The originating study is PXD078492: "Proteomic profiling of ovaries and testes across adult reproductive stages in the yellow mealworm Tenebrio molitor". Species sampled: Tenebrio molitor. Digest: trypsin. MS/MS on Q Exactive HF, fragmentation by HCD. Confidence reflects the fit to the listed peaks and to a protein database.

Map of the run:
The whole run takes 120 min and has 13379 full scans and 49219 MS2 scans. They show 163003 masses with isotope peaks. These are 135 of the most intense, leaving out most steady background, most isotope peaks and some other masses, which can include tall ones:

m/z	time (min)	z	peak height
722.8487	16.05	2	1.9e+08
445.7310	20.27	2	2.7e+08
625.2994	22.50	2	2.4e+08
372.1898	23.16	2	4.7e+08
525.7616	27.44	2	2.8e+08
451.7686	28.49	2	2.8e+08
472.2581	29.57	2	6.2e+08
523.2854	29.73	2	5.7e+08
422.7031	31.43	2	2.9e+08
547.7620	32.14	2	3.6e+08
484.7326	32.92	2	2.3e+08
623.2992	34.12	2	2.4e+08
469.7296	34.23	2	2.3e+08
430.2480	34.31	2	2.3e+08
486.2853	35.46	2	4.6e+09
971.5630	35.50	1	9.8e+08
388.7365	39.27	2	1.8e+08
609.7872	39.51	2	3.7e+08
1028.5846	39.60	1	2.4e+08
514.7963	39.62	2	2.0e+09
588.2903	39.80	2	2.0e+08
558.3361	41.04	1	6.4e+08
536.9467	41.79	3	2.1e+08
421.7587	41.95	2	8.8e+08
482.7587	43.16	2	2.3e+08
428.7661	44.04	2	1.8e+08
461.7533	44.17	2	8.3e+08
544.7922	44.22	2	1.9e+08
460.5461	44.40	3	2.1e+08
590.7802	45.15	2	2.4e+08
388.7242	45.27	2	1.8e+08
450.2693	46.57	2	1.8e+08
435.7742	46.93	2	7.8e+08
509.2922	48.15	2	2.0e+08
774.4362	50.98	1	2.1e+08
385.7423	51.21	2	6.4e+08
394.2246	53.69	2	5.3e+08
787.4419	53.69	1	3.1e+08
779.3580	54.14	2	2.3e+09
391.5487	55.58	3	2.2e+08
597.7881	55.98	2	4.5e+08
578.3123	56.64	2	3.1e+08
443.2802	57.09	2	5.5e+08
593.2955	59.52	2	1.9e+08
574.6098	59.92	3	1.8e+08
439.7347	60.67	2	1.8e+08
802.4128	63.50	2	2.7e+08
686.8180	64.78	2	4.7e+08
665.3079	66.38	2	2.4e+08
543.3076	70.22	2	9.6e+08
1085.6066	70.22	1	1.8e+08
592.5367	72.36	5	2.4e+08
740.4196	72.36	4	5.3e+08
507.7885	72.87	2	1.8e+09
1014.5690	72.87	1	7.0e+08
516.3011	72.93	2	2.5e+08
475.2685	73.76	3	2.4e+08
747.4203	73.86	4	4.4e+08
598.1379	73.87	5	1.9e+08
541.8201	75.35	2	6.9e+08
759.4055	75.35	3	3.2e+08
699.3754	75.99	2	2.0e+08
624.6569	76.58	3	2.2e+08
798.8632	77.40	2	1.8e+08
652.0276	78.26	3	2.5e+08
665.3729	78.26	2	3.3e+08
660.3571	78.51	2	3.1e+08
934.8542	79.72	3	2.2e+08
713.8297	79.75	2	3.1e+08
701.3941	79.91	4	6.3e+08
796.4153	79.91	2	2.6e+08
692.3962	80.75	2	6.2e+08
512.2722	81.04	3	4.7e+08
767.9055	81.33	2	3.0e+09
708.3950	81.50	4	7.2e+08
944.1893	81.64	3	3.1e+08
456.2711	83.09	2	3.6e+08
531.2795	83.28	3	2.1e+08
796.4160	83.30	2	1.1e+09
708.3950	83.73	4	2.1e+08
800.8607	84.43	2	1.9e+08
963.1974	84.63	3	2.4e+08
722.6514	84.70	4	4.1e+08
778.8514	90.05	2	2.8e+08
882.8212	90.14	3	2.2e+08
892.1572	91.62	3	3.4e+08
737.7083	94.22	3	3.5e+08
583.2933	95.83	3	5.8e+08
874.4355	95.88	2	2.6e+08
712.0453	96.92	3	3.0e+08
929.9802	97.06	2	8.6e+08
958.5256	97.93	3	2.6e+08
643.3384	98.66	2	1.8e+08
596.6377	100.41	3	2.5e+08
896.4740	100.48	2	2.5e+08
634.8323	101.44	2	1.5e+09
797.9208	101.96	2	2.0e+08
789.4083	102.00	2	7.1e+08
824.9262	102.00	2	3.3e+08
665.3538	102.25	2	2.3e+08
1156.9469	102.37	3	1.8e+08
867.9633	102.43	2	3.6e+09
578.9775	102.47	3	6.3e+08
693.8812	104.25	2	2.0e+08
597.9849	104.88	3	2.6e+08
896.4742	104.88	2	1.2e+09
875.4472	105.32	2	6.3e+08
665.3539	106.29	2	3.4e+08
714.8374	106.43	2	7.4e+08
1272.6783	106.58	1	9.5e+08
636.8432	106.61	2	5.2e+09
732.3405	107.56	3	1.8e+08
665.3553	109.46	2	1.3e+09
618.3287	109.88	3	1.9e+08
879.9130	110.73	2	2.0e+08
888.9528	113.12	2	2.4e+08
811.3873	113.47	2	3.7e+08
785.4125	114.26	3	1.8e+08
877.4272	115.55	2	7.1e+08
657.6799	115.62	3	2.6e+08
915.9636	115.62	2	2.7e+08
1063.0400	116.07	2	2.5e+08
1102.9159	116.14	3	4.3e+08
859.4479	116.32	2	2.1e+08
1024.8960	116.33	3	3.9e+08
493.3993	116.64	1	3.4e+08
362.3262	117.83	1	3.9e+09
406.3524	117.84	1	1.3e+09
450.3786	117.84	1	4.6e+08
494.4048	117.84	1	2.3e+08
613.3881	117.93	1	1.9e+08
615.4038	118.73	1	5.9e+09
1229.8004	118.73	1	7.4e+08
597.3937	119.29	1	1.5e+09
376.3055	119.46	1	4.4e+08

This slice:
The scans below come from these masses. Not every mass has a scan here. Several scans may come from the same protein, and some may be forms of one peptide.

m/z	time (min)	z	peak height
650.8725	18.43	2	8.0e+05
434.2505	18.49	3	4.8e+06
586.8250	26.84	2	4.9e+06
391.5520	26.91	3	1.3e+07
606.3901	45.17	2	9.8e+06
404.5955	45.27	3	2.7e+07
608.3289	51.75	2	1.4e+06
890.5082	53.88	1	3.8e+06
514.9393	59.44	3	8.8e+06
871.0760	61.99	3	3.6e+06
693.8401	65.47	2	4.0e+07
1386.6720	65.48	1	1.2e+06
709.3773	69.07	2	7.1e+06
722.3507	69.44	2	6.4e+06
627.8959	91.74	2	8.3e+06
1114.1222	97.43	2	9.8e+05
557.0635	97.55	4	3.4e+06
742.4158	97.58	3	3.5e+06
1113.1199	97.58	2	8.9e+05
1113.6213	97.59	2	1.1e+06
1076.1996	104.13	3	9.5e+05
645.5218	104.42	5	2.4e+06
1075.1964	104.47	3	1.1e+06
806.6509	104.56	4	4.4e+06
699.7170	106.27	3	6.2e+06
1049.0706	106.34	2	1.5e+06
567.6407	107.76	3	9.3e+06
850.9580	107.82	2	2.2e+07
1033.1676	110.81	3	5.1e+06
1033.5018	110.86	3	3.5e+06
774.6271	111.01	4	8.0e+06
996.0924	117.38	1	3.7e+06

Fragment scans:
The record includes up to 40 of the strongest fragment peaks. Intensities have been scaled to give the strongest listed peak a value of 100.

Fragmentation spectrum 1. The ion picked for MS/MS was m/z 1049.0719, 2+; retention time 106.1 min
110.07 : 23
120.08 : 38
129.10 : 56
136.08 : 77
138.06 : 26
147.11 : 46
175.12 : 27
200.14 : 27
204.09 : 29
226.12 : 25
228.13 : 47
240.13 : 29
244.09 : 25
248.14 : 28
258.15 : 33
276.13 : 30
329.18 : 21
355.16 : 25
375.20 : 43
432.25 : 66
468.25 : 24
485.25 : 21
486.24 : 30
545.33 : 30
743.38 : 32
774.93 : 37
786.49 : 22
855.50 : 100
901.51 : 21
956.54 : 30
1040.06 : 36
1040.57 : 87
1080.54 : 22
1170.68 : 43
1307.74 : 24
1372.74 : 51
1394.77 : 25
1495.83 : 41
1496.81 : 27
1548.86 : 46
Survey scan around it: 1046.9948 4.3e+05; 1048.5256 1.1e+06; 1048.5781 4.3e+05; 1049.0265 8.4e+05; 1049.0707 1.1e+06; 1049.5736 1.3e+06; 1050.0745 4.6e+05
What it could be:
1) QFVQVTSHGIVDQLLGVEK [almost certain, 99%]
Source protein: Apolipophorin (GEV33_014302, A0A8J6LD42)
Ions assigned:
  110.07 Imm-H
  120.08 Imm-F
  129.10 y1-H2O
  147.11 y1
  200.14 int. VQ-CO
  228.13 int. VQ
  244.09 int. DQ
  248.14 a2
  258.15 y2-H2O
  276.13 b2
  329.18 int. QVT
  375.20 b3
  432.25 y4
  485.25 b4-H2O
  486.24 b4-NH3
  545.33 y5
  786.49 y7
  901.51 y8
  1040.06 prec-H2O++
  1040.57 prec-NH3++
  1080.54 b10-NH3
  1170.68 y11
  1307.74 y12
  1394.77 y13
  1495.83 y14

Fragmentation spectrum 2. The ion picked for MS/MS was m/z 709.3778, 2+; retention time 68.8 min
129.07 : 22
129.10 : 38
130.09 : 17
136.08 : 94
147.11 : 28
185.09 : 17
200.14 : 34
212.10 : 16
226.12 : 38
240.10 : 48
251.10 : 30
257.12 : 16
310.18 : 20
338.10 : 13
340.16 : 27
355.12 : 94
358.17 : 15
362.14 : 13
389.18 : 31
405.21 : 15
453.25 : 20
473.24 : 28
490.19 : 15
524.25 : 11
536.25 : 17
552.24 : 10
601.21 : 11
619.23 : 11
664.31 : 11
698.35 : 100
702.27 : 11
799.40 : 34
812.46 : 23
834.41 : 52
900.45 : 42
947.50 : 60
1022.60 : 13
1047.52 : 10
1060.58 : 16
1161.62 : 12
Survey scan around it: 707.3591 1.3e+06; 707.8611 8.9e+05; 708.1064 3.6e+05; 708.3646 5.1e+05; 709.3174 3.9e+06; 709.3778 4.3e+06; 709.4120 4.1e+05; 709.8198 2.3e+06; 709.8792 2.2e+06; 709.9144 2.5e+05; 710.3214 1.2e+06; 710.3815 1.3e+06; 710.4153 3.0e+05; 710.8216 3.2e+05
What it could be:
1) AGQTIIGLQMGSNK [almost certain, 99%]
Source protein: Calponin-homology (CH) domain-containing protein (GEV33_003237, A0A8J6HRK7)
Ions assigned:
  129.07 b2
  129.10 y1-H2O
  130.09 y1-NH3
  147.11 y1
  240.10 b3-NH3
  257.12 b3
  340.16 b4-H2O
  358.17 b4
  405.21 y4
  453.25 b5-H2O
  536.25 y5
  664.31 y6
  834.41 y8
  947.50 y9
  1060.58 y10
  1161.62 y11

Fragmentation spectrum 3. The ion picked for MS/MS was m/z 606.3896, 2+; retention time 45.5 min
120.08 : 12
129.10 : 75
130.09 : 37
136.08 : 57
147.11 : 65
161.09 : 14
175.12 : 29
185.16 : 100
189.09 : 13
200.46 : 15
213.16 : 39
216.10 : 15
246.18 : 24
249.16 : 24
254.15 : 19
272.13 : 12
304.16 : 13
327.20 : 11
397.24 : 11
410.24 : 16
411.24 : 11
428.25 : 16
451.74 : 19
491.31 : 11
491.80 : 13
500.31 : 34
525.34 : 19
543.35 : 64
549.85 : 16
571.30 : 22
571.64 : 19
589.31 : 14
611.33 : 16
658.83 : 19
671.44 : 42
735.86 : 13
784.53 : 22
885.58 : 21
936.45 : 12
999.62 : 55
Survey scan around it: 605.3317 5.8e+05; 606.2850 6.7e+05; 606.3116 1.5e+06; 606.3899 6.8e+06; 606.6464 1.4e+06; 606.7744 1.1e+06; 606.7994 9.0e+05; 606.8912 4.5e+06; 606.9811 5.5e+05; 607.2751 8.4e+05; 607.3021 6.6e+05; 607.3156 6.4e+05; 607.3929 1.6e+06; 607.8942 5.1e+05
What it could be:
1) LVNTIKPSIVK [almost certain, 99%]
Source protein: Calponin-homology (CH) domain-containing protein (GEV33_003237, A0A8J6HRK7)
Ions assigned:
  129.10 y1-H2O
  130.09 y1-NH3
  147.11 y1
  185.16 a2
  213.16 b2
  216.10 int. NT
  246.18 y2
  327.20 b3
  397.24 int. PSIV
  410.24 b4-H2O
  428.25 b4
  491.31 y9-H2O++
  491.80 y9-NH3++
  500.31 y9++
  525.34 y5-H2O
  543.35 y5
  549.85 y10++
  671.44 y6
  784.53 y7
  885.58 y8
  999.62 y9

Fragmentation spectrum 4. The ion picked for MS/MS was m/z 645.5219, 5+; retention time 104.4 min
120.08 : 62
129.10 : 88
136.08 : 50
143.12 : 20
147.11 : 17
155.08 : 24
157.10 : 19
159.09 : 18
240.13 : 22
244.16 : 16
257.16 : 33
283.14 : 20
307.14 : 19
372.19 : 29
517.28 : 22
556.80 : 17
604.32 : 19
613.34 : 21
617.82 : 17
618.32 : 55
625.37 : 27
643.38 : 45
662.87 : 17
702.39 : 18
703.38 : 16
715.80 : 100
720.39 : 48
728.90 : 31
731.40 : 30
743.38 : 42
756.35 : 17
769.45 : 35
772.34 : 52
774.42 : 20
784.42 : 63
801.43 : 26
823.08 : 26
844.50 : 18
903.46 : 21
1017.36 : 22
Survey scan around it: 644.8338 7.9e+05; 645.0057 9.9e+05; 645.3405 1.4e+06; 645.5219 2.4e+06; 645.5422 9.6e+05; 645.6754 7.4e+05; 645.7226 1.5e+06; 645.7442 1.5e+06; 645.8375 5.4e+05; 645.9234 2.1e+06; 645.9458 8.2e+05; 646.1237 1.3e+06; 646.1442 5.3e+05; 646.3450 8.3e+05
What it could be:
1) KQFVQVTSHGIVDQLLGVEKEYEC(cam)EC(cam)K [highly likely, 90%]
Source protein: Apolipophorin (GEV33_014302, A0A8J6LD42)
Ions assigned:
  120.08 b2-H2O++
  129.10 y1-H2O
  136.08 Imm-Y
  147.11 y1
  157.10 int. GV
  240.13 b2-NH3
  257.16 b2
  307.14 y2
  556.80 b10++
  613.34 b11++
  662.87 b12++
  715.80 y11++
  720.39 b13++
  772.34 y12++
  784.42 b14++
  1017.36 y7

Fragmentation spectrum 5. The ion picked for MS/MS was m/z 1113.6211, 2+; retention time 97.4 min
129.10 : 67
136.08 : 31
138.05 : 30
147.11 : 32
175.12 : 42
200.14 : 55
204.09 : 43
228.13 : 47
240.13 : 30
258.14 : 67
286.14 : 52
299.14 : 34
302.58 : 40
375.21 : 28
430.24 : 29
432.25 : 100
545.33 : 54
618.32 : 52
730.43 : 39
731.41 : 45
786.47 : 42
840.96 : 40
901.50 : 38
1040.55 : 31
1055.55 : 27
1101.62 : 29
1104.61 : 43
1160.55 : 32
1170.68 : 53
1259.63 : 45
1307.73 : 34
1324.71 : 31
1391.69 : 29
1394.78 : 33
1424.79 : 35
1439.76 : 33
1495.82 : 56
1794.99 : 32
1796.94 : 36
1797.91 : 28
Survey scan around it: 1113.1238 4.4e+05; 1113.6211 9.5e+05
What it could be:
1) KQFVQVTSHGIVDQLLGVEK via the M+1 peak [highly likely, 90%]
Source protein: Apolipophorin (GEV33_014302, A0A8J6LD42)
Ions assigned:
  129.10 y1-H2O
  147.11 y1
  200.14 int. VQ-CO
  228.13 int. VQ
  240.13 b2-NH3
  258.14 y2-H2O
  286.14 int. GVE
  375.21 int. QFV
  432.25 y4
  545.33 y5
  730.43 b6
  786.47 y7
  840.96 b15++
  901.50 y8
  1040.55 y19-NH3++
  1055.55 b9
  1104.61 prec-NH3++
  1170.68 y11
  1307.73 y12
  1324.71 b12
  1394.78 y13
  1439.76 b13
  1495.82 y14

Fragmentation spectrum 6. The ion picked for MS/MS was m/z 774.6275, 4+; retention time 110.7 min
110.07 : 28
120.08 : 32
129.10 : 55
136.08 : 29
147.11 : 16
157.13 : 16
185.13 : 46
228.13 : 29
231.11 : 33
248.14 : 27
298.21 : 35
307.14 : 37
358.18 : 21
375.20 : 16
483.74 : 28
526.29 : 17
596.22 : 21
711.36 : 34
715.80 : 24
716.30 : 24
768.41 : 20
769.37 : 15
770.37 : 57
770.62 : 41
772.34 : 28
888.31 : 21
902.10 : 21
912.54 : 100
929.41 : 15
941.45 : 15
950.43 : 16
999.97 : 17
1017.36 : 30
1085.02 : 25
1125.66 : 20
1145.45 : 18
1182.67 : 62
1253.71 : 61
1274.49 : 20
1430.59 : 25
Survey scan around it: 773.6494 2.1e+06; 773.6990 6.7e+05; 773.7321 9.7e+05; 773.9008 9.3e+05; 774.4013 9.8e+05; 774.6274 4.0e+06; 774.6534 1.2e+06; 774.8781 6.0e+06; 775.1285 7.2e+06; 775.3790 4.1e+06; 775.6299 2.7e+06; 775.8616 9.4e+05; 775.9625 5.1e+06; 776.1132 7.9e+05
Compared with scan 4, this peptide measures about 128.09 Da lighter. Shared peaks include scan 4's y1, y2, y7, y11++ and y12++.
What it could be:
1) QFVQVTSHGIVDQLLGVEKEYEC(cam)EC(cam)K [almost certain, 99%]
Source protein: Apolipophorin (GEV33_014302, A0A8J6LD42)
Ions assigned:
  110.07 Imm-H
  120.08 Imm-F
  129.10 y1-H2O
  136.08 Imm-Y
  147.11 y1
  228.13 int. VQ
  248.14 a2
  307.14 y2
  358.18 b3-NH3
  375.20 b3
  483.74 b9-H2O++
  596.22 y4
  711.36 b13-H2O++
  715.80 y11++
  716.30 y11++ isotope
  768.41 b14-NH3++
  769.37 y19+++
  770.37 prec-NH3++++
  770.62 prec-NH3++++ isotope
  772.34 y12++
  888.31 y6
  950.43 y15++
  999.97 y16++
  1017.36 y7
  1085.02 y18++
  1145.45 y8
  1274.49 y9
  1430.59 y11

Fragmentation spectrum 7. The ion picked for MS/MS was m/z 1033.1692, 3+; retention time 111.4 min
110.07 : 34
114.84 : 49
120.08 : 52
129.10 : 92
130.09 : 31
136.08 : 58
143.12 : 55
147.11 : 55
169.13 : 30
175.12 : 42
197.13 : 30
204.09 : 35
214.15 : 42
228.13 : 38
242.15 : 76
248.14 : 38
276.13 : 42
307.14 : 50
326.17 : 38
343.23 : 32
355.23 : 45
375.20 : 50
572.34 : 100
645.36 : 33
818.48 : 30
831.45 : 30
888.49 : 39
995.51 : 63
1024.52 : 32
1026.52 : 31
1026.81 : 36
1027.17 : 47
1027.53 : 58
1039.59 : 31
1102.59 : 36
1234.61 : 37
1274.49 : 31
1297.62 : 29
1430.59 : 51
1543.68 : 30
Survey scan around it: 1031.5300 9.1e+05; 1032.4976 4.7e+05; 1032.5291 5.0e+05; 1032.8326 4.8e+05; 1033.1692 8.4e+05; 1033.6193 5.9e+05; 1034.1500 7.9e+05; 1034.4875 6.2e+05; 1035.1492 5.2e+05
What it could be:
1) QFVQVTSHGIVDQLLGVEKEYEC(cam)EC(cam)K via the M+2 peak [highly likely, 90%]
Source protein: Apolipophorin (GEV33_014302, A0A8J6LD42)
Ions assigned:
  110.07 Imm-H
  120.08 Imm-F
  129.10 y1-H2O
  130.09 y1-NH3
  136.08 Imm-Y
  147.11 y1
  248.14 a2
  276.13 b2
  307.14 y2
  355.23 int. QLL
  375.20 b3
  1274.49 y9
  1430.59 y11
  1543.68 y12

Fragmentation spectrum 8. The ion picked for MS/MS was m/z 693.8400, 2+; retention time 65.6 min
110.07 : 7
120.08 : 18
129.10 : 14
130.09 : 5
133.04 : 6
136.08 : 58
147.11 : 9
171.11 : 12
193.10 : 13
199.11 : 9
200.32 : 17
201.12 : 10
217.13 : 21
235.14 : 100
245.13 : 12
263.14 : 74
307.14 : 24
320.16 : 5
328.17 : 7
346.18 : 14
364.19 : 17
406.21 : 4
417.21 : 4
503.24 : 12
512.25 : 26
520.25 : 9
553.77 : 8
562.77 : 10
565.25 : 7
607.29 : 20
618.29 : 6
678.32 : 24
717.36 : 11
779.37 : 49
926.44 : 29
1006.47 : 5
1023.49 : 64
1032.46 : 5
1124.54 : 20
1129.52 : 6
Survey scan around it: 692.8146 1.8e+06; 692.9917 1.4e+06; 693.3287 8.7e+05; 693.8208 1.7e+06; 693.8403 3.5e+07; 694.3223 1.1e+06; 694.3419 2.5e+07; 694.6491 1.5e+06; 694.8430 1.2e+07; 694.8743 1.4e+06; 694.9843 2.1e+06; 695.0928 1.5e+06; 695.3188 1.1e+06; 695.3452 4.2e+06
What it could be:
1) YVTPFTASNVC(cam)K [almost certain, 99%]
Source protein: Apolipophorin (GEV33_014302, A0A8J6LD42)
Ions assigned:
  120.08 Imm-F
  129.10 y1-H2O
  130.09 y1-NH3
  133.04 Imm-C(cam)
  136.08 Imm-Y
  147.11 y1
  171.11 int. TP-CO
  199.11 int. TP
  201.12 int. VT
  235.14 a2
  245.13 b2-H2O
  263.14 b2
  307.14 y2
  320.16 int. FTA
  346.18 b3-H2O
  364.19 b3
  406.21 y3
  417.21 int. PFTA
  503.24 y9-H2O++
  512.25 y9++
  520.25 y4
  553.77 y10-H2O++
  562.77 y10++
  607.29 y5
  618.29 int. PFTASN
  678.32 y6
  779.37 y7
  926.44 y8
  1006.47 y9-NH3
  1023.49 y9
  1124.54 y10

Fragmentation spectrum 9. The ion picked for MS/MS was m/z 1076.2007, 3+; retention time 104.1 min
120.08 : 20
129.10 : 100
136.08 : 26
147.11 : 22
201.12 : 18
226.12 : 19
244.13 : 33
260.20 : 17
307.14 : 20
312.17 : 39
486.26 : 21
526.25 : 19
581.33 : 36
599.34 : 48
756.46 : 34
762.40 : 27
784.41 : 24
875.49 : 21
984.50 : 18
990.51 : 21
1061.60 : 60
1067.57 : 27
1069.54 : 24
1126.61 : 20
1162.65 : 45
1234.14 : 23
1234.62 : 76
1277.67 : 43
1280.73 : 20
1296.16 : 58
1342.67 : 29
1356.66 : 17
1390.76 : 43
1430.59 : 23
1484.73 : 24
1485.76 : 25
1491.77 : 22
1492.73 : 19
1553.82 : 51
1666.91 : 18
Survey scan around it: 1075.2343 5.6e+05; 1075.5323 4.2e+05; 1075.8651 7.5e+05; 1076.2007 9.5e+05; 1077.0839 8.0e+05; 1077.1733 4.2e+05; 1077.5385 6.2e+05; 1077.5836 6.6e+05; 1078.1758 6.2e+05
What it could be:
1) KQFVQVTSHGIVDQLLGVEKEYEC(cam)EC(cam)K via the M+3 peak [about even, 60%]
2) something else [about even, 40%]
Source protein: Apolipophorin (GEV33_014302, A0A8J6LD42), if the peptide is right
Ions assigned:
  120.08 b2-H2O++
  129.10 y1-H2O
  136.08 Imm-Y
  147.11 y1
  307.14 y2
  784.41 b14++
  1430.59 y11

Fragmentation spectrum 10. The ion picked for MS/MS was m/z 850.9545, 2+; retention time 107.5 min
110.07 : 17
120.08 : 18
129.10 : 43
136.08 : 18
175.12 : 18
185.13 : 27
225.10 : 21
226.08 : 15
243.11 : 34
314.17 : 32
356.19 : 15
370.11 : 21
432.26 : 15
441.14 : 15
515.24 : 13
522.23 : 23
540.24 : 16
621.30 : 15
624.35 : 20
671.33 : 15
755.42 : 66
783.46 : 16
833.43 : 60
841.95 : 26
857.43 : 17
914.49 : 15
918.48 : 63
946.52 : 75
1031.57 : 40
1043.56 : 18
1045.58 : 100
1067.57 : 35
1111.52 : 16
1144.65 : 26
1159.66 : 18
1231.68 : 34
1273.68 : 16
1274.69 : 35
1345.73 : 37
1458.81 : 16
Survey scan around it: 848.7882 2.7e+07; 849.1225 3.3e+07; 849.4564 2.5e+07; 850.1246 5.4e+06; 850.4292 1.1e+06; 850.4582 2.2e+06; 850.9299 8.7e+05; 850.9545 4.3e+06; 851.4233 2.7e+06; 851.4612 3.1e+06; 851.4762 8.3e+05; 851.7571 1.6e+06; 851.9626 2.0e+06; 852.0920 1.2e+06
What it could be:
1) QNLNSVVIC(cam)LQSLGR [highly likely, 90%]
Source protein: Calponin-homology (CH) domain-containing protein (GEV33_003237, A0A8J6HRK7)
Ions assigned:
  175.12 y1
  225.10 b2-H2O
  226.08 b2-NH3
  243.11 b2
  356.19 b3
  432.26 y4
  540.24 b5-NH3
  833.43 y7
  841.95 prec-H2O++
  946.52 y8
  1045.58 y9
  1144.65 y10
  1231.68 y11
  1345.73 y12
  1458.81 y13

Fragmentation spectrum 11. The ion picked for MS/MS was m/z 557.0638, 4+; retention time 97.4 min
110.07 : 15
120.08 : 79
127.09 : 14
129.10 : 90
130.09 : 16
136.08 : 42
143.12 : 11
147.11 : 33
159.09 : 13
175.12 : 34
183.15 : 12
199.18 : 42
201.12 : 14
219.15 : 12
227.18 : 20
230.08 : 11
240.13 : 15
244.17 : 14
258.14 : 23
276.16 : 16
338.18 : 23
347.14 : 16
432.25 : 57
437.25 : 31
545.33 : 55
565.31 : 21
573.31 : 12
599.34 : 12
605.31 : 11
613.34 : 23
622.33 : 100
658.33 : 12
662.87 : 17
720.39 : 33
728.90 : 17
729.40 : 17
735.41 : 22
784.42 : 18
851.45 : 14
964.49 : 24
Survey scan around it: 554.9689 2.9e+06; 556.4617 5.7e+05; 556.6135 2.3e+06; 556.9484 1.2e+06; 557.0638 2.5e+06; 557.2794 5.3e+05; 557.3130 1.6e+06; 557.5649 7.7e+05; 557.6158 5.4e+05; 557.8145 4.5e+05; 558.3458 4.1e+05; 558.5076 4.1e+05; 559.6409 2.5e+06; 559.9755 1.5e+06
Against scan 1, this peptide measures about 128.10 Da heavier. Recurring here: that scan's y1, y4 and y5.
What it could be:
1) KQFVQVTSHGIVDQLLGVEK [highly likely, 90%]
Source protein: Apolipophorin (GEV33_014302, A0A8J6LD42)
Ions assigned:
  110.07 Imm-H
  120.08 b2-H2O++
  129.10 y1-H2O
  130.09 y1-NH3
  147.11 y1
  240.13 b2-NH3
  258.14 y2-H2O
  276.16 y2
  432.25 y4
  545.33 y5
  613.34 b11++
  662.87 b12++
  720.39 b13++
  784.42 b14++
Apparently also in the isolation window: IISMQMGGDLGQVYR (3+), giving y1 175.12, b2 227.18, y2 338.18, y3 437.25, y4 565.31, b5 573.31, y5 622.33, y6 735.41, y9 964.49

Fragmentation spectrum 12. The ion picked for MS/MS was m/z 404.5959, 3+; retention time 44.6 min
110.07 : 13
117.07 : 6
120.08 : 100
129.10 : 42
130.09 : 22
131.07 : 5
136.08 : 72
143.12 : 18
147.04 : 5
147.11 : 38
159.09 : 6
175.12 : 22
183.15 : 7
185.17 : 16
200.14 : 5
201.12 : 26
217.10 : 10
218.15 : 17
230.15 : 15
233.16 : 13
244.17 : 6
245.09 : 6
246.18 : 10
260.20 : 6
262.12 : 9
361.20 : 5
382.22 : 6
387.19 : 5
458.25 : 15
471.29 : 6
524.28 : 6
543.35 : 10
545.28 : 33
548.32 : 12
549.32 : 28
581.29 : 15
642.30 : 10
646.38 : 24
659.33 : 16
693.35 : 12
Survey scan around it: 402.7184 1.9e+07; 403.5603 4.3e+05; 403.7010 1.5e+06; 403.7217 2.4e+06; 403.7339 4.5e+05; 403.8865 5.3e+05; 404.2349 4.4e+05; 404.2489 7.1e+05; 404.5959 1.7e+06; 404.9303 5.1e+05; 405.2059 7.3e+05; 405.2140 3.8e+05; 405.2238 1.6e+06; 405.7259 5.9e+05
Same neutral mass as scan 3, at another charge. Recurring here: that scan's y1, y2 and y5.
What it could be:
1) LVNTIKPSIVK [highly likely, 90%]
Source protein: Calponin-homology (CH) domain-containing protein (GEV33_003237, A0A8J6HRK7)
Ions assigned:
  129.10 y1-H2O
  130.09 y1-NH3
  147.11 y1
  185.17 a2
  246.18 y2
  543.35 y5

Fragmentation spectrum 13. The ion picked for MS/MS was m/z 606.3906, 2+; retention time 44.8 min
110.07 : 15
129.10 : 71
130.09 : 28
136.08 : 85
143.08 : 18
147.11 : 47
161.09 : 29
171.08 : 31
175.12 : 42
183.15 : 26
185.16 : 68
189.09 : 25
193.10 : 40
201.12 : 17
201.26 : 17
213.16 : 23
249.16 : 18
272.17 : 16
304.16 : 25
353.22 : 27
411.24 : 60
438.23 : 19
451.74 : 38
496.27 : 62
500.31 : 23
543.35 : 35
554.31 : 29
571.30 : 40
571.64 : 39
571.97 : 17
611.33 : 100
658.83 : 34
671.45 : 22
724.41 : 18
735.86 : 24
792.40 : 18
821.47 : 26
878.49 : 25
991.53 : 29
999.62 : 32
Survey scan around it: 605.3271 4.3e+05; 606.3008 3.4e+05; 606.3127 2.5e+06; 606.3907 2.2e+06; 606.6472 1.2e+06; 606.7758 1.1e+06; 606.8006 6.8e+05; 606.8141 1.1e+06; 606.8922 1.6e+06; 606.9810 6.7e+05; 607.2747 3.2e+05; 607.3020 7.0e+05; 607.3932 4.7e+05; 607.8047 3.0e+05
The same precursor as scan 3. Shared peaks include that scan's b2, y1, y5, y6, y9 and y9++.
What it could be:
1) LVNTIKPSIVK [highly likely, 90%]
Source protein: Calponin-homology (CH) domain-containing protein (GEV33_003237, A0A8J6HRK7)
Ions assigned:
  129.10 y1-H2O
  130.09 y1-NH3
  147.11 y1
  185.16 a2
  213.16 b2
  500.31 y9++
  543.35 y5
  671.45 y6
  999.62 y9

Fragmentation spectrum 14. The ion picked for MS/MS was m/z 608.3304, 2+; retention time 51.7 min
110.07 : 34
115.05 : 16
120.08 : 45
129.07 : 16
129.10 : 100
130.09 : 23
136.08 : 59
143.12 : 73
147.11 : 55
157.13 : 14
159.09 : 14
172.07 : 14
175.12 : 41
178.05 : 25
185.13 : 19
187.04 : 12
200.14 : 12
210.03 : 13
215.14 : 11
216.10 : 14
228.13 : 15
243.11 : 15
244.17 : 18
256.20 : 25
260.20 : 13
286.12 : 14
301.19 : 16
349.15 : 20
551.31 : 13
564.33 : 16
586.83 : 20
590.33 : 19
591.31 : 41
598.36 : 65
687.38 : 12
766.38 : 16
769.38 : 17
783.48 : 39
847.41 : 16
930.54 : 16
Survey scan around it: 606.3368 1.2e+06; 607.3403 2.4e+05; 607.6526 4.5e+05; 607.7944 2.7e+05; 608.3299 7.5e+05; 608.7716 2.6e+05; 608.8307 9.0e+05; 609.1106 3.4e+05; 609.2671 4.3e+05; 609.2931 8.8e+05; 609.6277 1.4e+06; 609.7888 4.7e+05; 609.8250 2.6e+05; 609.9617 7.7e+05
What it could be:
1) (carb)-AGNFGKPSIGPK [highly likely, 85%]
2) something else [less likely, 15%]
Source protein: Calponin-homology (CH) domain-containing protein (GEV33_003237, A0A8J6HRK7)
Ions assigned:
  115.05 b1
  120.08 Imm-F
  129.10 y1-H2O
  130.09 y1-NH3
  147.11 y1
  172.07 b2
  244.17 y2
  286.12 b3
  301.19 y3
  551.31 y11++
  598.36 y6
  783.48 y8
  930.54 y9

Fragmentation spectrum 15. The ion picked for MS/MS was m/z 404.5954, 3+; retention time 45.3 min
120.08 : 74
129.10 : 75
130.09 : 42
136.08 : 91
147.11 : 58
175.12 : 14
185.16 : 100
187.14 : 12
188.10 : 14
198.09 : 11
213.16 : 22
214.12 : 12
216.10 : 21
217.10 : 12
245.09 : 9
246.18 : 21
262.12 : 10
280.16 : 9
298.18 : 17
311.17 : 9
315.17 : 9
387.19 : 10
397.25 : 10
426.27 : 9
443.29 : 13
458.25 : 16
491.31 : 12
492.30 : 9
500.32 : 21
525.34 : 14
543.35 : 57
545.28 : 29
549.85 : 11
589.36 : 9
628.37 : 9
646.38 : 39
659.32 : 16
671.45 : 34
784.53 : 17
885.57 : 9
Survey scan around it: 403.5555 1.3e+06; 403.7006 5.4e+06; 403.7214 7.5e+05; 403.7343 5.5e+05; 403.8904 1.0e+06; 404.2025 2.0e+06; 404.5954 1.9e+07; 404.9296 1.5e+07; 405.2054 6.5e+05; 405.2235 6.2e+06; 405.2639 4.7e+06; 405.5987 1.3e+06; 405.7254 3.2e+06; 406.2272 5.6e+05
The same neutral mass as scan 3, at another charge and at about the same time. The peaks in common include that scan's y1, y2, y5, y6, y7, y8, y9++ and y10++.
What it could be:
1) LVNTIKPSIVK [almost certain, 99%]
Source protein: Calponin-homology (CH) domain-containing protein (GEV33_003237, A0A8J6HRK7)
Ions assigned:
  129.10 y1-H2O
  130.09 y1-NH3
  147.11 y1
  185.16 a2
  188.10 int. NT-CO
  198.09 int. NT-H2O
  213.16 b2
  214.12 int. VN
  216.10 int. NT
  246.18 y2
  280.16 int. PSI-H2O
  298.18 int. PSI
  315.17 int. VNT
  397.25 int. PSIV
  426.27 int. IKPS
  443.29 y8++
  491.31 y9-H2O++
  500.32 y9++
  525.34 y5-H2O
  543.35 y5
  549.85 y10++
  671.45 y6
  784.53 y7
  885.57 y8

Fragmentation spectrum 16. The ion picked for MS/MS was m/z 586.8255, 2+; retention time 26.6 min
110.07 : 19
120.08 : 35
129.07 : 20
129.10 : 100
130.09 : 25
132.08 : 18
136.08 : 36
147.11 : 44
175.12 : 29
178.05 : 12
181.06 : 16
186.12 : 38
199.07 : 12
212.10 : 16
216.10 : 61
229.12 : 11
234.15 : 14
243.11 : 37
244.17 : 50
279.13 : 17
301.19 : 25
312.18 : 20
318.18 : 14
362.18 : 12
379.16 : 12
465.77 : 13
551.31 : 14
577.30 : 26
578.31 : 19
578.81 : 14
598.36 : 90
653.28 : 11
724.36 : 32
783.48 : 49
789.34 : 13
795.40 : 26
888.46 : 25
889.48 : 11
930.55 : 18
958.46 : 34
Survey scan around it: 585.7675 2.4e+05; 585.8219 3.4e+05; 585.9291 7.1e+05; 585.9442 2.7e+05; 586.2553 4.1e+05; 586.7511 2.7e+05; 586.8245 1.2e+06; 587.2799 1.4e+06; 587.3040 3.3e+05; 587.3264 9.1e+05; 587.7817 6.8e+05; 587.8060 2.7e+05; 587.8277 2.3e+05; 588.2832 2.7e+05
Compared with scan 14, the neutral mass is about 43.01 Da lighter. Recurring here: that scan's y1, y2, y3, y6, y8, y9 and y11++. Shifted by that mass: that scan's b2 to 129.07, b3 to 243.11.
What it could be:
1) AGNFGKPSIGPK [almost certain, 99%]
Source protein: Calponin-homology (CH) domain-containing protein (GEV33_003237, A0A8J6HRK7)
Ions assigned:
  120.08 Imm-F
  129.07 b2
  129.10 y1-H2O
  130.09 y1-NH3
  147.11 y1
  186.12 int. GK
  243.11 b3
  244.17 y2
  301.19 y3
  465.77 y9++
  551.31 y11++
  578.31 prec-NH3++
  598.36 y6
  783.48 y8
  930.55 y9

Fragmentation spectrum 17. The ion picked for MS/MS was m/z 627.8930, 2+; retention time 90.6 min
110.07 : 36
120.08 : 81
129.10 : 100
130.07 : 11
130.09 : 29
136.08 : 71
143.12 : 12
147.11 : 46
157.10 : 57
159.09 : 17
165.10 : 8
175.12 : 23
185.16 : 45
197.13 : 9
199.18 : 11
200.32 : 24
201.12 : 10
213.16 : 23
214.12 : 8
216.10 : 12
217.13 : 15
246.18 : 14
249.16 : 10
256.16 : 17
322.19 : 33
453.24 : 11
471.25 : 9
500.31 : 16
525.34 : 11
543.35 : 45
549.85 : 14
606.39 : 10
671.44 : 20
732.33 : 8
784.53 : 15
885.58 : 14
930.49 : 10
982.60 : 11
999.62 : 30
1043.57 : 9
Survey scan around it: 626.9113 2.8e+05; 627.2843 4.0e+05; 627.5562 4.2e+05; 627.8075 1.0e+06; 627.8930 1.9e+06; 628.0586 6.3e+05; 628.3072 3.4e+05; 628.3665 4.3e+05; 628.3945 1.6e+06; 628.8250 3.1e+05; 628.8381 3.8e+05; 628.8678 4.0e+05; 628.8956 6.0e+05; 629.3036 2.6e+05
Compared with scan 13, this peptide measures about 43.00 Da heavier. The peaks in common include scan 13's y1, y5, y6, y9 and y9++. Shifted by that mass: that scan's b2 to 256.16.
What it could be:
1) (carb)-LVNTIKPSIVK [highly likely, 90%]
Source protein: Calponin-homology (CH) domain-containing protein (GEV33_003237, A0A8J6HRK7)
Ions assigned:
  129.10 a1
  130.09 y1-NH3
  147.11 y1
  157.10 b1
  185.16 int. IV-CO
  201.12 int. SI
  213.16 int. IV
  214.12 int. VN
  216.10 int. NT
  246.18 y2
  256.16 b2
  453.24 b4-H2O
  471.25 b4
  500.31 y9++
  525.34 y5-H2O
  543.35 y5
  549.85 y10++
  671.44 y6
  784.53 y7
  885.58 y8
  999.62 y9

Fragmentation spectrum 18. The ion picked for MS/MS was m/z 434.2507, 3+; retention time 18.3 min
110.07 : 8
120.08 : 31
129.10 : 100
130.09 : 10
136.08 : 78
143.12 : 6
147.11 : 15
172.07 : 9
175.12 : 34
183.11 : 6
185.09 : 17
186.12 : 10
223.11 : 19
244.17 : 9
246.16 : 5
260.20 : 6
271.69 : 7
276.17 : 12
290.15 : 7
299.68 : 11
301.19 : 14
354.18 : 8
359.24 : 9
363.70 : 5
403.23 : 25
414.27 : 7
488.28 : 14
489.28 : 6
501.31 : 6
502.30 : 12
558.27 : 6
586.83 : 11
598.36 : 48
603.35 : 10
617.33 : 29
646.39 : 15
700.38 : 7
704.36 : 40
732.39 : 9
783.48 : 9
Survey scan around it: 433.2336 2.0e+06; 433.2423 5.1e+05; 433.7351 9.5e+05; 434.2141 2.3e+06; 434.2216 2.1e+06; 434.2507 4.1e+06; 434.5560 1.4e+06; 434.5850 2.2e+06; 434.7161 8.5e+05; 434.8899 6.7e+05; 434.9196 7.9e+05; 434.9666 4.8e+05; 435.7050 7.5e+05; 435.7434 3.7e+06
Compared with scan 16, the neutral mass is about 128.09 Da heavier. Recurring here: scan 16's y1, y2, y3, y6 and y8.
What it could be:
1) KAGNFGKPSIGPK [almost certain, 99%]
Source protein: Calponin-homology (CH) domain-containing protein (GEV33_003237, A0A8J6HRK7)
Ions assigned:
  120.08 b3-H2O++
  129.10 y1-H2O
  130.09 y1-NH3
  147.11 y1
  183.11 b2-NH3
  244.17 y2
  299.68 y6++
  301.19 y3
  354.18 b4-NH3
  414.27 y4
  501.31 y5
  558.27 b6-NH3
  586.83 y12++
  598.36 y6
  783.48 y8
Apparently also in the isolation window: DPNGGKETVIDR (3+), giving y1 175.12, y2 290.15, y3 403.23, y4 502.30, y5 603.35, y6 732.39

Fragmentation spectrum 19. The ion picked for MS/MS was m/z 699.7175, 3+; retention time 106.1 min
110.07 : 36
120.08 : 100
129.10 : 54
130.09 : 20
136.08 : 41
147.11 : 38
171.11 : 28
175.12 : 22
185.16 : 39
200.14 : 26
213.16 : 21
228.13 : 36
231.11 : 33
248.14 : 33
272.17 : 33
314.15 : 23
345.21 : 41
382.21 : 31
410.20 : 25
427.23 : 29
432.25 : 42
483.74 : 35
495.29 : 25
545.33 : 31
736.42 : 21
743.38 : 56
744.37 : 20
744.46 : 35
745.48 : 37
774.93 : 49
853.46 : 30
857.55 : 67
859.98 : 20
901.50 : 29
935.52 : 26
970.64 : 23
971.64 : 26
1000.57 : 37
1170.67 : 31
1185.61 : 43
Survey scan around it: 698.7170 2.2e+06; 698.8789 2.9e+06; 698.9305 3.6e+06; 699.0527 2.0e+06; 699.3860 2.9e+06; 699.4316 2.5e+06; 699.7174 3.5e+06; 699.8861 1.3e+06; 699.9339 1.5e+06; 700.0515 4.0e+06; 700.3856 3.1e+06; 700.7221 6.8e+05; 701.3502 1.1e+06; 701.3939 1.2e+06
Same neutral mass as scan 1, at another charge and at about the same time. Shared peaks include that scan's y1, y4, y5, y8 and y11.
What it could be:
1) QFVQVTSHGIVDQLLGVEK [highly likely, 85%]
2) something else [less likely, 15%]
Source protein: Apolipophorin (GEV33_014302, A0A8J6LD42)
Ions assigned:
  110.07 Imm-H
  120.08 Imm-F
  129.10 y1-H2O
  130.09 y1-NH3
  147.11 y1
  248.14 a2
  432.25 y4
  483.74 b9-H2O++
  545.33 y5
  901.50 y8
  1000.57 y9
  1170.67 y11

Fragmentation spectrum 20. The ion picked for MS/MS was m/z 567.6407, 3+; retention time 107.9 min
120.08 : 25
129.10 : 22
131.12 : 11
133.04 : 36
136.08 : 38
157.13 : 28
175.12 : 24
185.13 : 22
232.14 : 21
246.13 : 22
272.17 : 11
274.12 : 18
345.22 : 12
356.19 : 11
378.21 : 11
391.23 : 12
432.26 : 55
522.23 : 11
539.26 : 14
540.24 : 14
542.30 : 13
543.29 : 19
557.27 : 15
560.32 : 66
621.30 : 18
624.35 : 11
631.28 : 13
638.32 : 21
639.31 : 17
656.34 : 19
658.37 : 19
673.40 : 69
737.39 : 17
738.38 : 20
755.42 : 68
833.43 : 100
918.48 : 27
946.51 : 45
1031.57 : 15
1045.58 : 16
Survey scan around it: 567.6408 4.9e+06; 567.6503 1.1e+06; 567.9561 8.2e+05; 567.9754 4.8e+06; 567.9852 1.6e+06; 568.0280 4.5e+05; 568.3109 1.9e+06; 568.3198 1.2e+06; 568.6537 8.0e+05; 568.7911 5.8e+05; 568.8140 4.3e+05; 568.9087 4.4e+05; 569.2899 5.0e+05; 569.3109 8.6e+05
The same neutral mass as scan 10, in a different charge state and at about the same time. Recurring here: scan 10's b3, y1, y4, y7, y8 and y9.
What it could be:
1) QNLNSVVIC(cam)LQSLGR [almost certain, 99%]
Source protein: Calponin-homology (CH) domain-containing protein (GEV33_003237, A0A8J6HRK7)
Ions assigned:
  133.04 Imm-C(cam)
  175.12 y1
  232.14 y2
  246.13 int. IC(cam)-CO
  274.12 int. IC(cam)
  345.22 y3
  356.19 b3
  432.26 y4
  539.26 b5-H2O
  540.24 b5-NH3
  542.30 y5-H2O
  543.29 y5-NH3
  557.27 b5
  560.32 y5
  638.32 b6-H2O
  639.31 b6-NH3
  656.34 b6
  673.40 y6
  737.39 b7-H2O
  738.38 b7-NH3
  833.43 y7
  946.51 y8
  1045.58 y9

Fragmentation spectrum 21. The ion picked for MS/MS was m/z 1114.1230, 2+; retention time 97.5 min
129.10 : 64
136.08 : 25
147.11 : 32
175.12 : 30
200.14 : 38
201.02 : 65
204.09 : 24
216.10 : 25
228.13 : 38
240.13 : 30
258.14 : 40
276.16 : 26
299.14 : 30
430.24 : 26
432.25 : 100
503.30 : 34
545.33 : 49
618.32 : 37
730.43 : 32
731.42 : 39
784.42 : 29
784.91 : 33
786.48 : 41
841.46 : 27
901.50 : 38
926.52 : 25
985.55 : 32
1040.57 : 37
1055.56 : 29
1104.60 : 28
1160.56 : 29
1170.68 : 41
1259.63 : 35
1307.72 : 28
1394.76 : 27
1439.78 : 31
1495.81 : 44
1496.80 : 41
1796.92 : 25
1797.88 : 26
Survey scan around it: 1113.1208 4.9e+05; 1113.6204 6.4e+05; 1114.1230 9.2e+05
What it could be:
1) KQFVQVTSHGIVDQLLGVEK via the M+2 peak [almost certain, 99%]
Source protein: Apolipophorin (GEV33_014302, A0A8J6LD42)
Ions assigned:
  129.10 y1-H2O
  147.11 y1
  200.14 int. VQ-CO
  228.13 int. VQ
  240.13 b2-NH3
  258.14 y2-H2O
  276.16 y2
  432.25 y4
  503.30 b4
  545.33 y5
  730.43 b6
  784.42 b14++
  786.48 y7
  901.50 y8
  1040.57 y19-NH3++
  1055.56 b9
  1104.60 prec-NH3++
  1170.68 y11
  1307.72 y12
  1394.76 y13
  1439.78 b13
  1495.81 y14

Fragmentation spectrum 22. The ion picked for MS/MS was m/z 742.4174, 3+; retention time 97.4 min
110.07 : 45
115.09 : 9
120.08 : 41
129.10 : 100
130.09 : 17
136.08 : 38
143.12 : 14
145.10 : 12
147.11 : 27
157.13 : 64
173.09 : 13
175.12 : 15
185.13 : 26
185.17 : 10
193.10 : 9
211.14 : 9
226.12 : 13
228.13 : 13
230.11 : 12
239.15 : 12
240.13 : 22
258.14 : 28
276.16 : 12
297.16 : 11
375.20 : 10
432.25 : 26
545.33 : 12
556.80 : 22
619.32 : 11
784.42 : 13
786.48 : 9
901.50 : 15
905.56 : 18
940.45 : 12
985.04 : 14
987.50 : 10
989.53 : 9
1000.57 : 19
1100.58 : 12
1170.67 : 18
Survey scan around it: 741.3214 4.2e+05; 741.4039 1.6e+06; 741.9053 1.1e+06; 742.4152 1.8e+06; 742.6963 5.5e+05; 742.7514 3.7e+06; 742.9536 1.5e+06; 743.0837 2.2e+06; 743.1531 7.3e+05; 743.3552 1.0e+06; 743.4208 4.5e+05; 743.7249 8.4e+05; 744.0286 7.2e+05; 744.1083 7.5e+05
The same neutral mass as scan 11, at another charge and at about the same time. Shared peaks include scan 11's b14++, y1, y2, y4 and y5.
What it could be:
1) KQFVQVTSHGIVDQLLGVEK [almost certain, 99%]
Source protein: Apolipophorin (GEV33_014302, A0A8J6LD42)
Ions assigned:
  110.07 Imm-H
  120.08 b2-H2O++
  129.10 y1-H2O
  130.09 y1-NH3
  147.11 y1
  228.13 int. VQ
  239.15 b2-H2O
  240.13 b2-NH3
  258.14 y2-H2O
  276.16 y2
  375.20 int. QFV
  432.25 y4
  545.33 y5
  556.80 b10++
  784.42 b14++
  786.48 y7
  901.50 y8
  985.04 y18++
  1000.57 y9
  1170.67 y11

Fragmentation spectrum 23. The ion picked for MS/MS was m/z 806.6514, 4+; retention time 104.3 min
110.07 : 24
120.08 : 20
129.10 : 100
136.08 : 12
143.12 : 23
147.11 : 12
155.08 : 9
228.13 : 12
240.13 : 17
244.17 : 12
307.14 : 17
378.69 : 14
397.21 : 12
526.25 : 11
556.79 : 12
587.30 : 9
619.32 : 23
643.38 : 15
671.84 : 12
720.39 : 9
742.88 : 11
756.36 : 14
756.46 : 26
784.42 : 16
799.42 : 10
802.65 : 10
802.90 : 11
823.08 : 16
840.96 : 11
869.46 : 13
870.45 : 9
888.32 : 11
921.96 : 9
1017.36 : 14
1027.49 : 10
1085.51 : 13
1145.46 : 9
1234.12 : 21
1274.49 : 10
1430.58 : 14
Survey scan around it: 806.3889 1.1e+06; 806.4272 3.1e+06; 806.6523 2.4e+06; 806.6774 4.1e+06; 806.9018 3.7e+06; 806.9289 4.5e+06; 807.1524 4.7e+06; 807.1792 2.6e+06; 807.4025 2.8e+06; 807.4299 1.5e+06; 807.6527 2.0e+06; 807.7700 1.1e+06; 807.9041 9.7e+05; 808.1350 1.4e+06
Same neutral mass as scan 4, at another charge and at about the same time. Recurring here: scan 4's b10++, b13++, b14++, y1, y2 and y7.
What it could be:
1) KQFVQVTSHGIVDQLLGVEKEYEC(cam)EC(cam)K [highly likely, 90%]
Source protein: Apolipophorin (GEV33_014302, A0A8J6LD42)
Ions assigned:
  110.07 Imm-H
  120.08 b2-H2O++
  129.10 y1-H2O
  136.08 Imm-Y
  147.11 y1
  240.13 b2-NH3
  307.14 y2
  556.79 b10++
  720.39 b13++
  784.42 b14++
  840.96 b15++
  888.32 y6
  1017.36 y7
  1145.46 y8
  1274.49 y9
  1430.58 y11

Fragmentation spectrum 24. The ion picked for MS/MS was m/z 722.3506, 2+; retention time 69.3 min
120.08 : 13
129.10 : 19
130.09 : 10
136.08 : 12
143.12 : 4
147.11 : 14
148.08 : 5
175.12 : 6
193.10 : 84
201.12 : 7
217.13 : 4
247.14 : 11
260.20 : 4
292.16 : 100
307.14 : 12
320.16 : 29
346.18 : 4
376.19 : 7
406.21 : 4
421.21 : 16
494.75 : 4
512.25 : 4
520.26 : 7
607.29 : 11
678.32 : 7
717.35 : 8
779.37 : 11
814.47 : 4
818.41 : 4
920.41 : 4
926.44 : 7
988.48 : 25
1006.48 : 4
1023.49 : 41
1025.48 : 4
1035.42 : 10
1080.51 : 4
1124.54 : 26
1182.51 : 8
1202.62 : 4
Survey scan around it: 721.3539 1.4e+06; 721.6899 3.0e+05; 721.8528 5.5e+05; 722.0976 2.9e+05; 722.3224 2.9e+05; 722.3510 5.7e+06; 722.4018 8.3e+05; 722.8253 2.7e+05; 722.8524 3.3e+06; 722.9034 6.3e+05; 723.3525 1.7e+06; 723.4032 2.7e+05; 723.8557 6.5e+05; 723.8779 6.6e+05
Relative to scan 8, the neutral mass is about 57.02 Da heavier. The peaks in common include scan 8's y4, y5, y6, y7, y8, y9, y9++ and y10. Shifted by that mass: scan 8's b2 to 320.16, b3 to 421.21.
What it could be:
1) (cam)-YVTPFTASNVC(cam)K [more likely than not, 70%]
2) something else [less likely, 30%]
Source protein: Apolipophorin (GEV33_014302, A0A8J6LD42), if the peptide is right
Ions assigned:
  120.08 Imm-F
  129.10 y1-H2O
  130.09 y1-NH3
  136.08 Imm-Y
  147.11 y1
  193.10 a1
  201.12 int. VT
  292.16 a2
  307.14 y2
  320.16 b2
  346.18 int. TPF
  406.21 y3
  421.21 b3
  512.25 y9++
  520.26 y4
  607.29 y5
  678.32 y6
  779.37 y7
  926.44 y8
  1023.49 y9
  1124.54 y10

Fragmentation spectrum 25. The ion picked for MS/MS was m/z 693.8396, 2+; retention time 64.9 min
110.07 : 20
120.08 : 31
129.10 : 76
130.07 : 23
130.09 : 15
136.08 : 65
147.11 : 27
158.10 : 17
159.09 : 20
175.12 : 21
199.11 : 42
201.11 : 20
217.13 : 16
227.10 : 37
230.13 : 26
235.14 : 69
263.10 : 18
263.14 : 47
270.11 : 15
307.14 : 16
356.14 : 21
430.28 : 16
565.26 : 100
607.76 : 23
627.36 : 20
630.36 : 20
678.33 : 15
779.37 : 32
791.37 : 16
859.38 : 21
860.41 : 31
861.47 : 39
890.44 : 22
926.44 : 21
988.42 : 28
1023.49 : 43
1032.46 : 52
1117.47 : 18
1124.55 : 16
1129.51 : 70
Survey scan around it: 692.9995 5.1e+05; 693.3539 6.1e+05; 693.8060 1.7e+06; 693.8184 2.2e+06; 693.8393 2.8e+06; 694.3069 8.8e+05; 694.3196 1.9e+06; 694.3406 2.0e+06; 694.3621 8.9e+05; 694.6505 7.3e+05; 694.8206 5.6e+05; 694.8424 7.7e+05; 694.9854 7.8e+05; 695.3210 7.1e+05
The same precursor as scan 8. The peaks in common include scan 8's b2, y1, y2, y6, y7, y8, y9 and y10.
What it could be:
1) YVTPFTASNVC(cam)K [almost certain, 99%]
Source protein: Apolipophorin (GEV33_014302, A0A8J6LD42)
Ions assigned:
  120.08 Imm-F
  129.10 y1-H2O
  130.09 y1-NH3
  136.08 Imm-Y
  147.11 y1
  235.14 a2
  263.14 b2
  307.14 y2
  678.33 y6
  779.37 y7
  926.44 y8
  1023.49 y9
  1124.55 y10

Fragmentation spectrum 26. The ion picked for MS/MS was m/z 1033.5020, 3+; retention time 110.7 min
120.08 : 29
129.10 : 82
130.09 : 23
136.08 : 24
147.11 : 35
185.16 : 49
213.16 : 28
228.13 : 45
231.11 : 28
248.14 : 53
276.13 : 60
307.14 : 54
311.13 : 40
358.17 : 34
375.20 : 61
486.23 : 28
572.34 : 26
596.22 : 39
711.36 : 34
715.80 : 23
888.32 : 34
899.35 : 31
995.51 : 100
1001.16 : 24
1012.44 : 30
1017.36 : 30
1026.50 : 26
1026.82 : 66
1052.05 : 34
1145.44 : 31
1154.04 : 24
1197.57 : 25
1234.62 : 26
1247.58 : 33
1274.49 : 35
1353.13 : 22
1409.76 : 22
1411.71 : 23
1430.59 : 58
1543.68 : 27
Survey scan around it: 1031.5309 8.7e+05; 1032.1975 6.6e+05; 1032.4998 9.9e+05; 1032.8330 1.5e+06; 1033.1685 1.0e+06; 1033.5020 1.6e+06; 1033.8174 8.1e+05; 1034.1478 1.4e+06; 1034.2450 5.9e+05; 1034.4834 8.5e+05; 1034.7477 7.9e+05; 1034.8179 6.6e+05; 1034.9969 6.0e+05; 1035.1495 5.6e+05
What it could be:
1) QFVQVTSHGIVDQLLGVEKEYEC(cam)EC(cam)K via the M+3 peak [highly likely, 90%]
Source protein: Apolipophorin (GEV33_014302, A0A8J6LD42)
Ions assigned:
  120.08 Imm-F
  129.10 y1-H2O
  130.09 y1-NH3
  136.08 Imm-Y
  147.11 y1
  185.16 int. IV-CO
  213.16 int. IV
  228.13 int. VQ
  248.14 a2
  276.13 b2
  307.14 y2
  358.17 b3-NH3
  375.20 b3
  486.23 b4-NH3
  596.22 y4
  711.36 b13-H2O++
  715.80 y11++
  888.32 y6
  1017.36 y7
  1026.50 prec-H2O+++
  1026.82 prec-NH3+++
  1247.58 y21++
  1274.49 y9
  1430.59 y11
  1543.68 y12

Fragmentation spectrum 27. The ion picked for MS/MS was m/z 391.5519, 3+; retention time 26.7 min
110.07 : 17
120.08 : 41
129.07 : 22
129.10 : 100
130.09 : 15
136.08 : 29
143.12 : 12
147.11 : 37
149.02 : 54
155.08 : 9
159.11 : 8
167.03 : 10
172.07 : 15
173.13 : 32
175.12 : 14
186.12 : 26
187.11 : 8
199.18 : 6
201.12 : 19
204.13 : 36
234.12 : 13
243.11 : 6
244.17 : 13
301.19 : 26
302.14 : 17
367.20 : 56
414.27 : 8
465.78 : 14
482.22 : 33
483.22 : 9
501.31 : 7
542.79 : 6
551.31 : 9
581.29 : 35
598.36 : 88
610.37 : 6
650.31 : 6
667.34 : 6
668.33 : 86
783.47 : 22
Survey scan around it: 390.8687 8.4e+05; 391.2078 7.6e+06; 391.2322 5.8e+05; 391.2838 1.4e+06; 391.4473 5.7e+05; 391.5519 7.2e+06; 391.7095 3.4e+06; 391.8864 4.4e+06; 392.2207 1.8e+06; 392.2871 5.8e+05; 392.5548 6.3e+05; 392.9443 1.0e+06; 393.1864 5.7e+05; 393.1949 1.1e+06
Same neutral mass as scan 16, in a different charge state and at about the same time. The peaks in common include scan 16's b3, y1, y2, y3, y6, y8, y9++ and y11++.
What it could be:
1) AGNFGKPSIGPK [almost certain, 99%]
Source protein: Calponin-homology (CH) domain-containing protein (GEV33_003237, A0A8J6HRK7)
Ions assigned:
  120.08 Imm-F
  129.07 b2
  129.10 y1-H2O
  130.09 y1-NH3
  147.11 y1
  243.11 b3
  244.17 y2
  301.19 y3
  414.27 y4
  465.78 y9++
  501.31 y5
  542.79 y11-NH3++
  551.31 y11++
  598.36 y6
  783.47 y8

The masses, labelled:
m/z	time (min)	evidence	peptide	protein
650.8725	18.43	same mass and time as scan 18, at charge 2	KAGNFGKPSIGPK	Calponin-homology (CH) domain-containing protein (A0A8J6HRK7)
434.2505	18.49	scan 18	KAGNFGKPSIGPK	Calponin-homology (CH) domain-containing protein (A0A8J6HRK7)
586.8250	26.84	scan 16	AGNFGKPSIGPK	Calponin-homology (CH) domain-containing protein (A0A8J6HRK7)
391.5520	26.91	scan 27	AGNFGKPSIGPK	Calponin-homology (CH) domain-containing protein (A0A8J6HRK7)
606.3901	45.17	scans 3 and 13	LVNTIKPSIVK	Calponin-homology (CH) domain-containing protein (A0A8J6HRK7)
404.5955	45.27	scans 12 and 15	LVNTIKPSIVK	Calponin-homology (CH) domain-containing protein (A0A8J6HRK7)
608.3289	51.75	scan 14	(carb)-AGNFGKPSIGPK	Calponin-homology (CH) domain-containing protein (A0A8J6HRK7)
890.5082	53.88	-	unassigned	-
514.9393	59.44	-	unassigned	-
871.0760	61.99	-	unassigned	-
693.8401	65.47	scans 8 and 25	YVTPFTASNVC(cam)K	Apolipophorin (A0A8J6LD42)
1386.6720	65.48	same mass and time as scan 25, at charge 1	YVTPFTASNVC(cam)K	Apolipophorin (A0A8J6LD42)
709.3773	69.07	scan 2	AGQTIIGLQMGSNK	Calponin-homology (CH) domain-containing protein (A0A8J6HRK7)
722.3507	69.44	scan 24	(cam)-YVTPFTASNVC(cam)K (uncertain)	Apolipophorin (A0A8J6LD42), if the peptide is right
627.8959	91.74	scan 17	(carb)-LVNTIKPSIVK	Calponin-homology (CH) domain-containing protein (A0A8J6HRK7)
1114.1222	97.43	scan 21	KQFVQVTSHGIVDQLLGVEK via the M+2 peak	Apolipophorin (A0A8J6LD42)
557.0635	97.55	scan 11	KQFVQVTSHGIVDQLLGVEK	Apolipophorin (A0A8J6LD42)
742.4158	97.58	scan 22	KQFVQVTSHGIVDQLLGVEK	Apolipophorin (A0A8J6LD42)
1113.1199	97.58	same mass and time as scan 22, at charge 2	KQFVQVTSHGIVDQLLGVEK	Apolipophorin (A0A8J6LD42)
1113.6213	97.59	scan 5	KQFVQVTSHGIVDQLLGVEK via the M+1 peak	Apolipophorin (A0A8J6LD42)
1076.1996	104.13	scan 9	KQFVQVTSHGIVDQLLGVEKEYEC(cam)EC(cam)K via the M+3 peak (uncertain)	Apolipophorin (A0A8J6LD42), if the peptide is right
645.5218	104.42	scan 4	KQFVQVTSHGIVDQLLGVEKEYEC(cam)EC(cam)K	Apolipophorin (A0A8J6LD42)
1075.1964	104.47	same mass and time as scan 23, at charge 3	KQFVQVTSHGIVDQLLGVEKEYEC(cam)EC(cam)K	Apolipophorin (A0A8J6LD42)
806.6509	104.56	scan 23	KQFVQVTSHGIVDQLLGVEKEYEC(cam)EC(cam)K	Apolipophorin (A0A8J6LD42)
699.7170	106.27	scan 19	QFVQVTSHGIVDQLLGVEK	Apolipophorin (A0A8J6LD42)
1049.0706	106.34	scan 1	QFVQVTSHGIVDQLLGVEK	Apolipophorin (A0A8J6LD42)
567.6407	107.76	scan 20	QNLNSVVIC(cam)LQSLGR	Calponin-homology (CH) domain-containing protein (A0A8J6HRK7)
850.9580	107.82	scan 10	QNLNSVVIC(cam)LQSLGR	Calponin-homology (CH) domain-containing protein (A0A8J6HRK7)
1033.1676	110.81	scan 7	QFVQVTSHGIVDQLLGVEKEYEC(cam)EC(cam)K via the M+2 peak	Apolipophorin (A0A8J6LD42)
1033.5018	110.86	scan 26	QFVQVTSHGIVDQLLGVEKEYEC(cam)EC(cam)K via the M+3 peak	Apolipophorin (A0A8J6LD42)
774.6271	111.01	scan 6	QFVQVTSHGIVDQLLGVEKEYEC(cam)EC(cam)K	Apolipophorin (A0A8J6LD42)
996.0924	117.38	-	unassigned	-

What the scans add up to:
- Scans 1, 4, 5, 6, 7, 8, 11, 19, 21, 22, 23, 25 and 26: 5 peptides of Apolipophorin (GEV33_014302, A0A8J6LD42). These scans cover residues 3300-3338 of its 3355 residues. Scans 9 and 24 may belong here too.
- Scans 2, 3, 10, 12, 13, 14, 15, 16, 17, 18, 20 and 27: 5 peptides of Calponin-homology (CH) domain-containing protein (GEV33_003237, A0A8J6HRK7). These scans cover residues 49-59, 101-128 and 144-157 of its 1043 residues.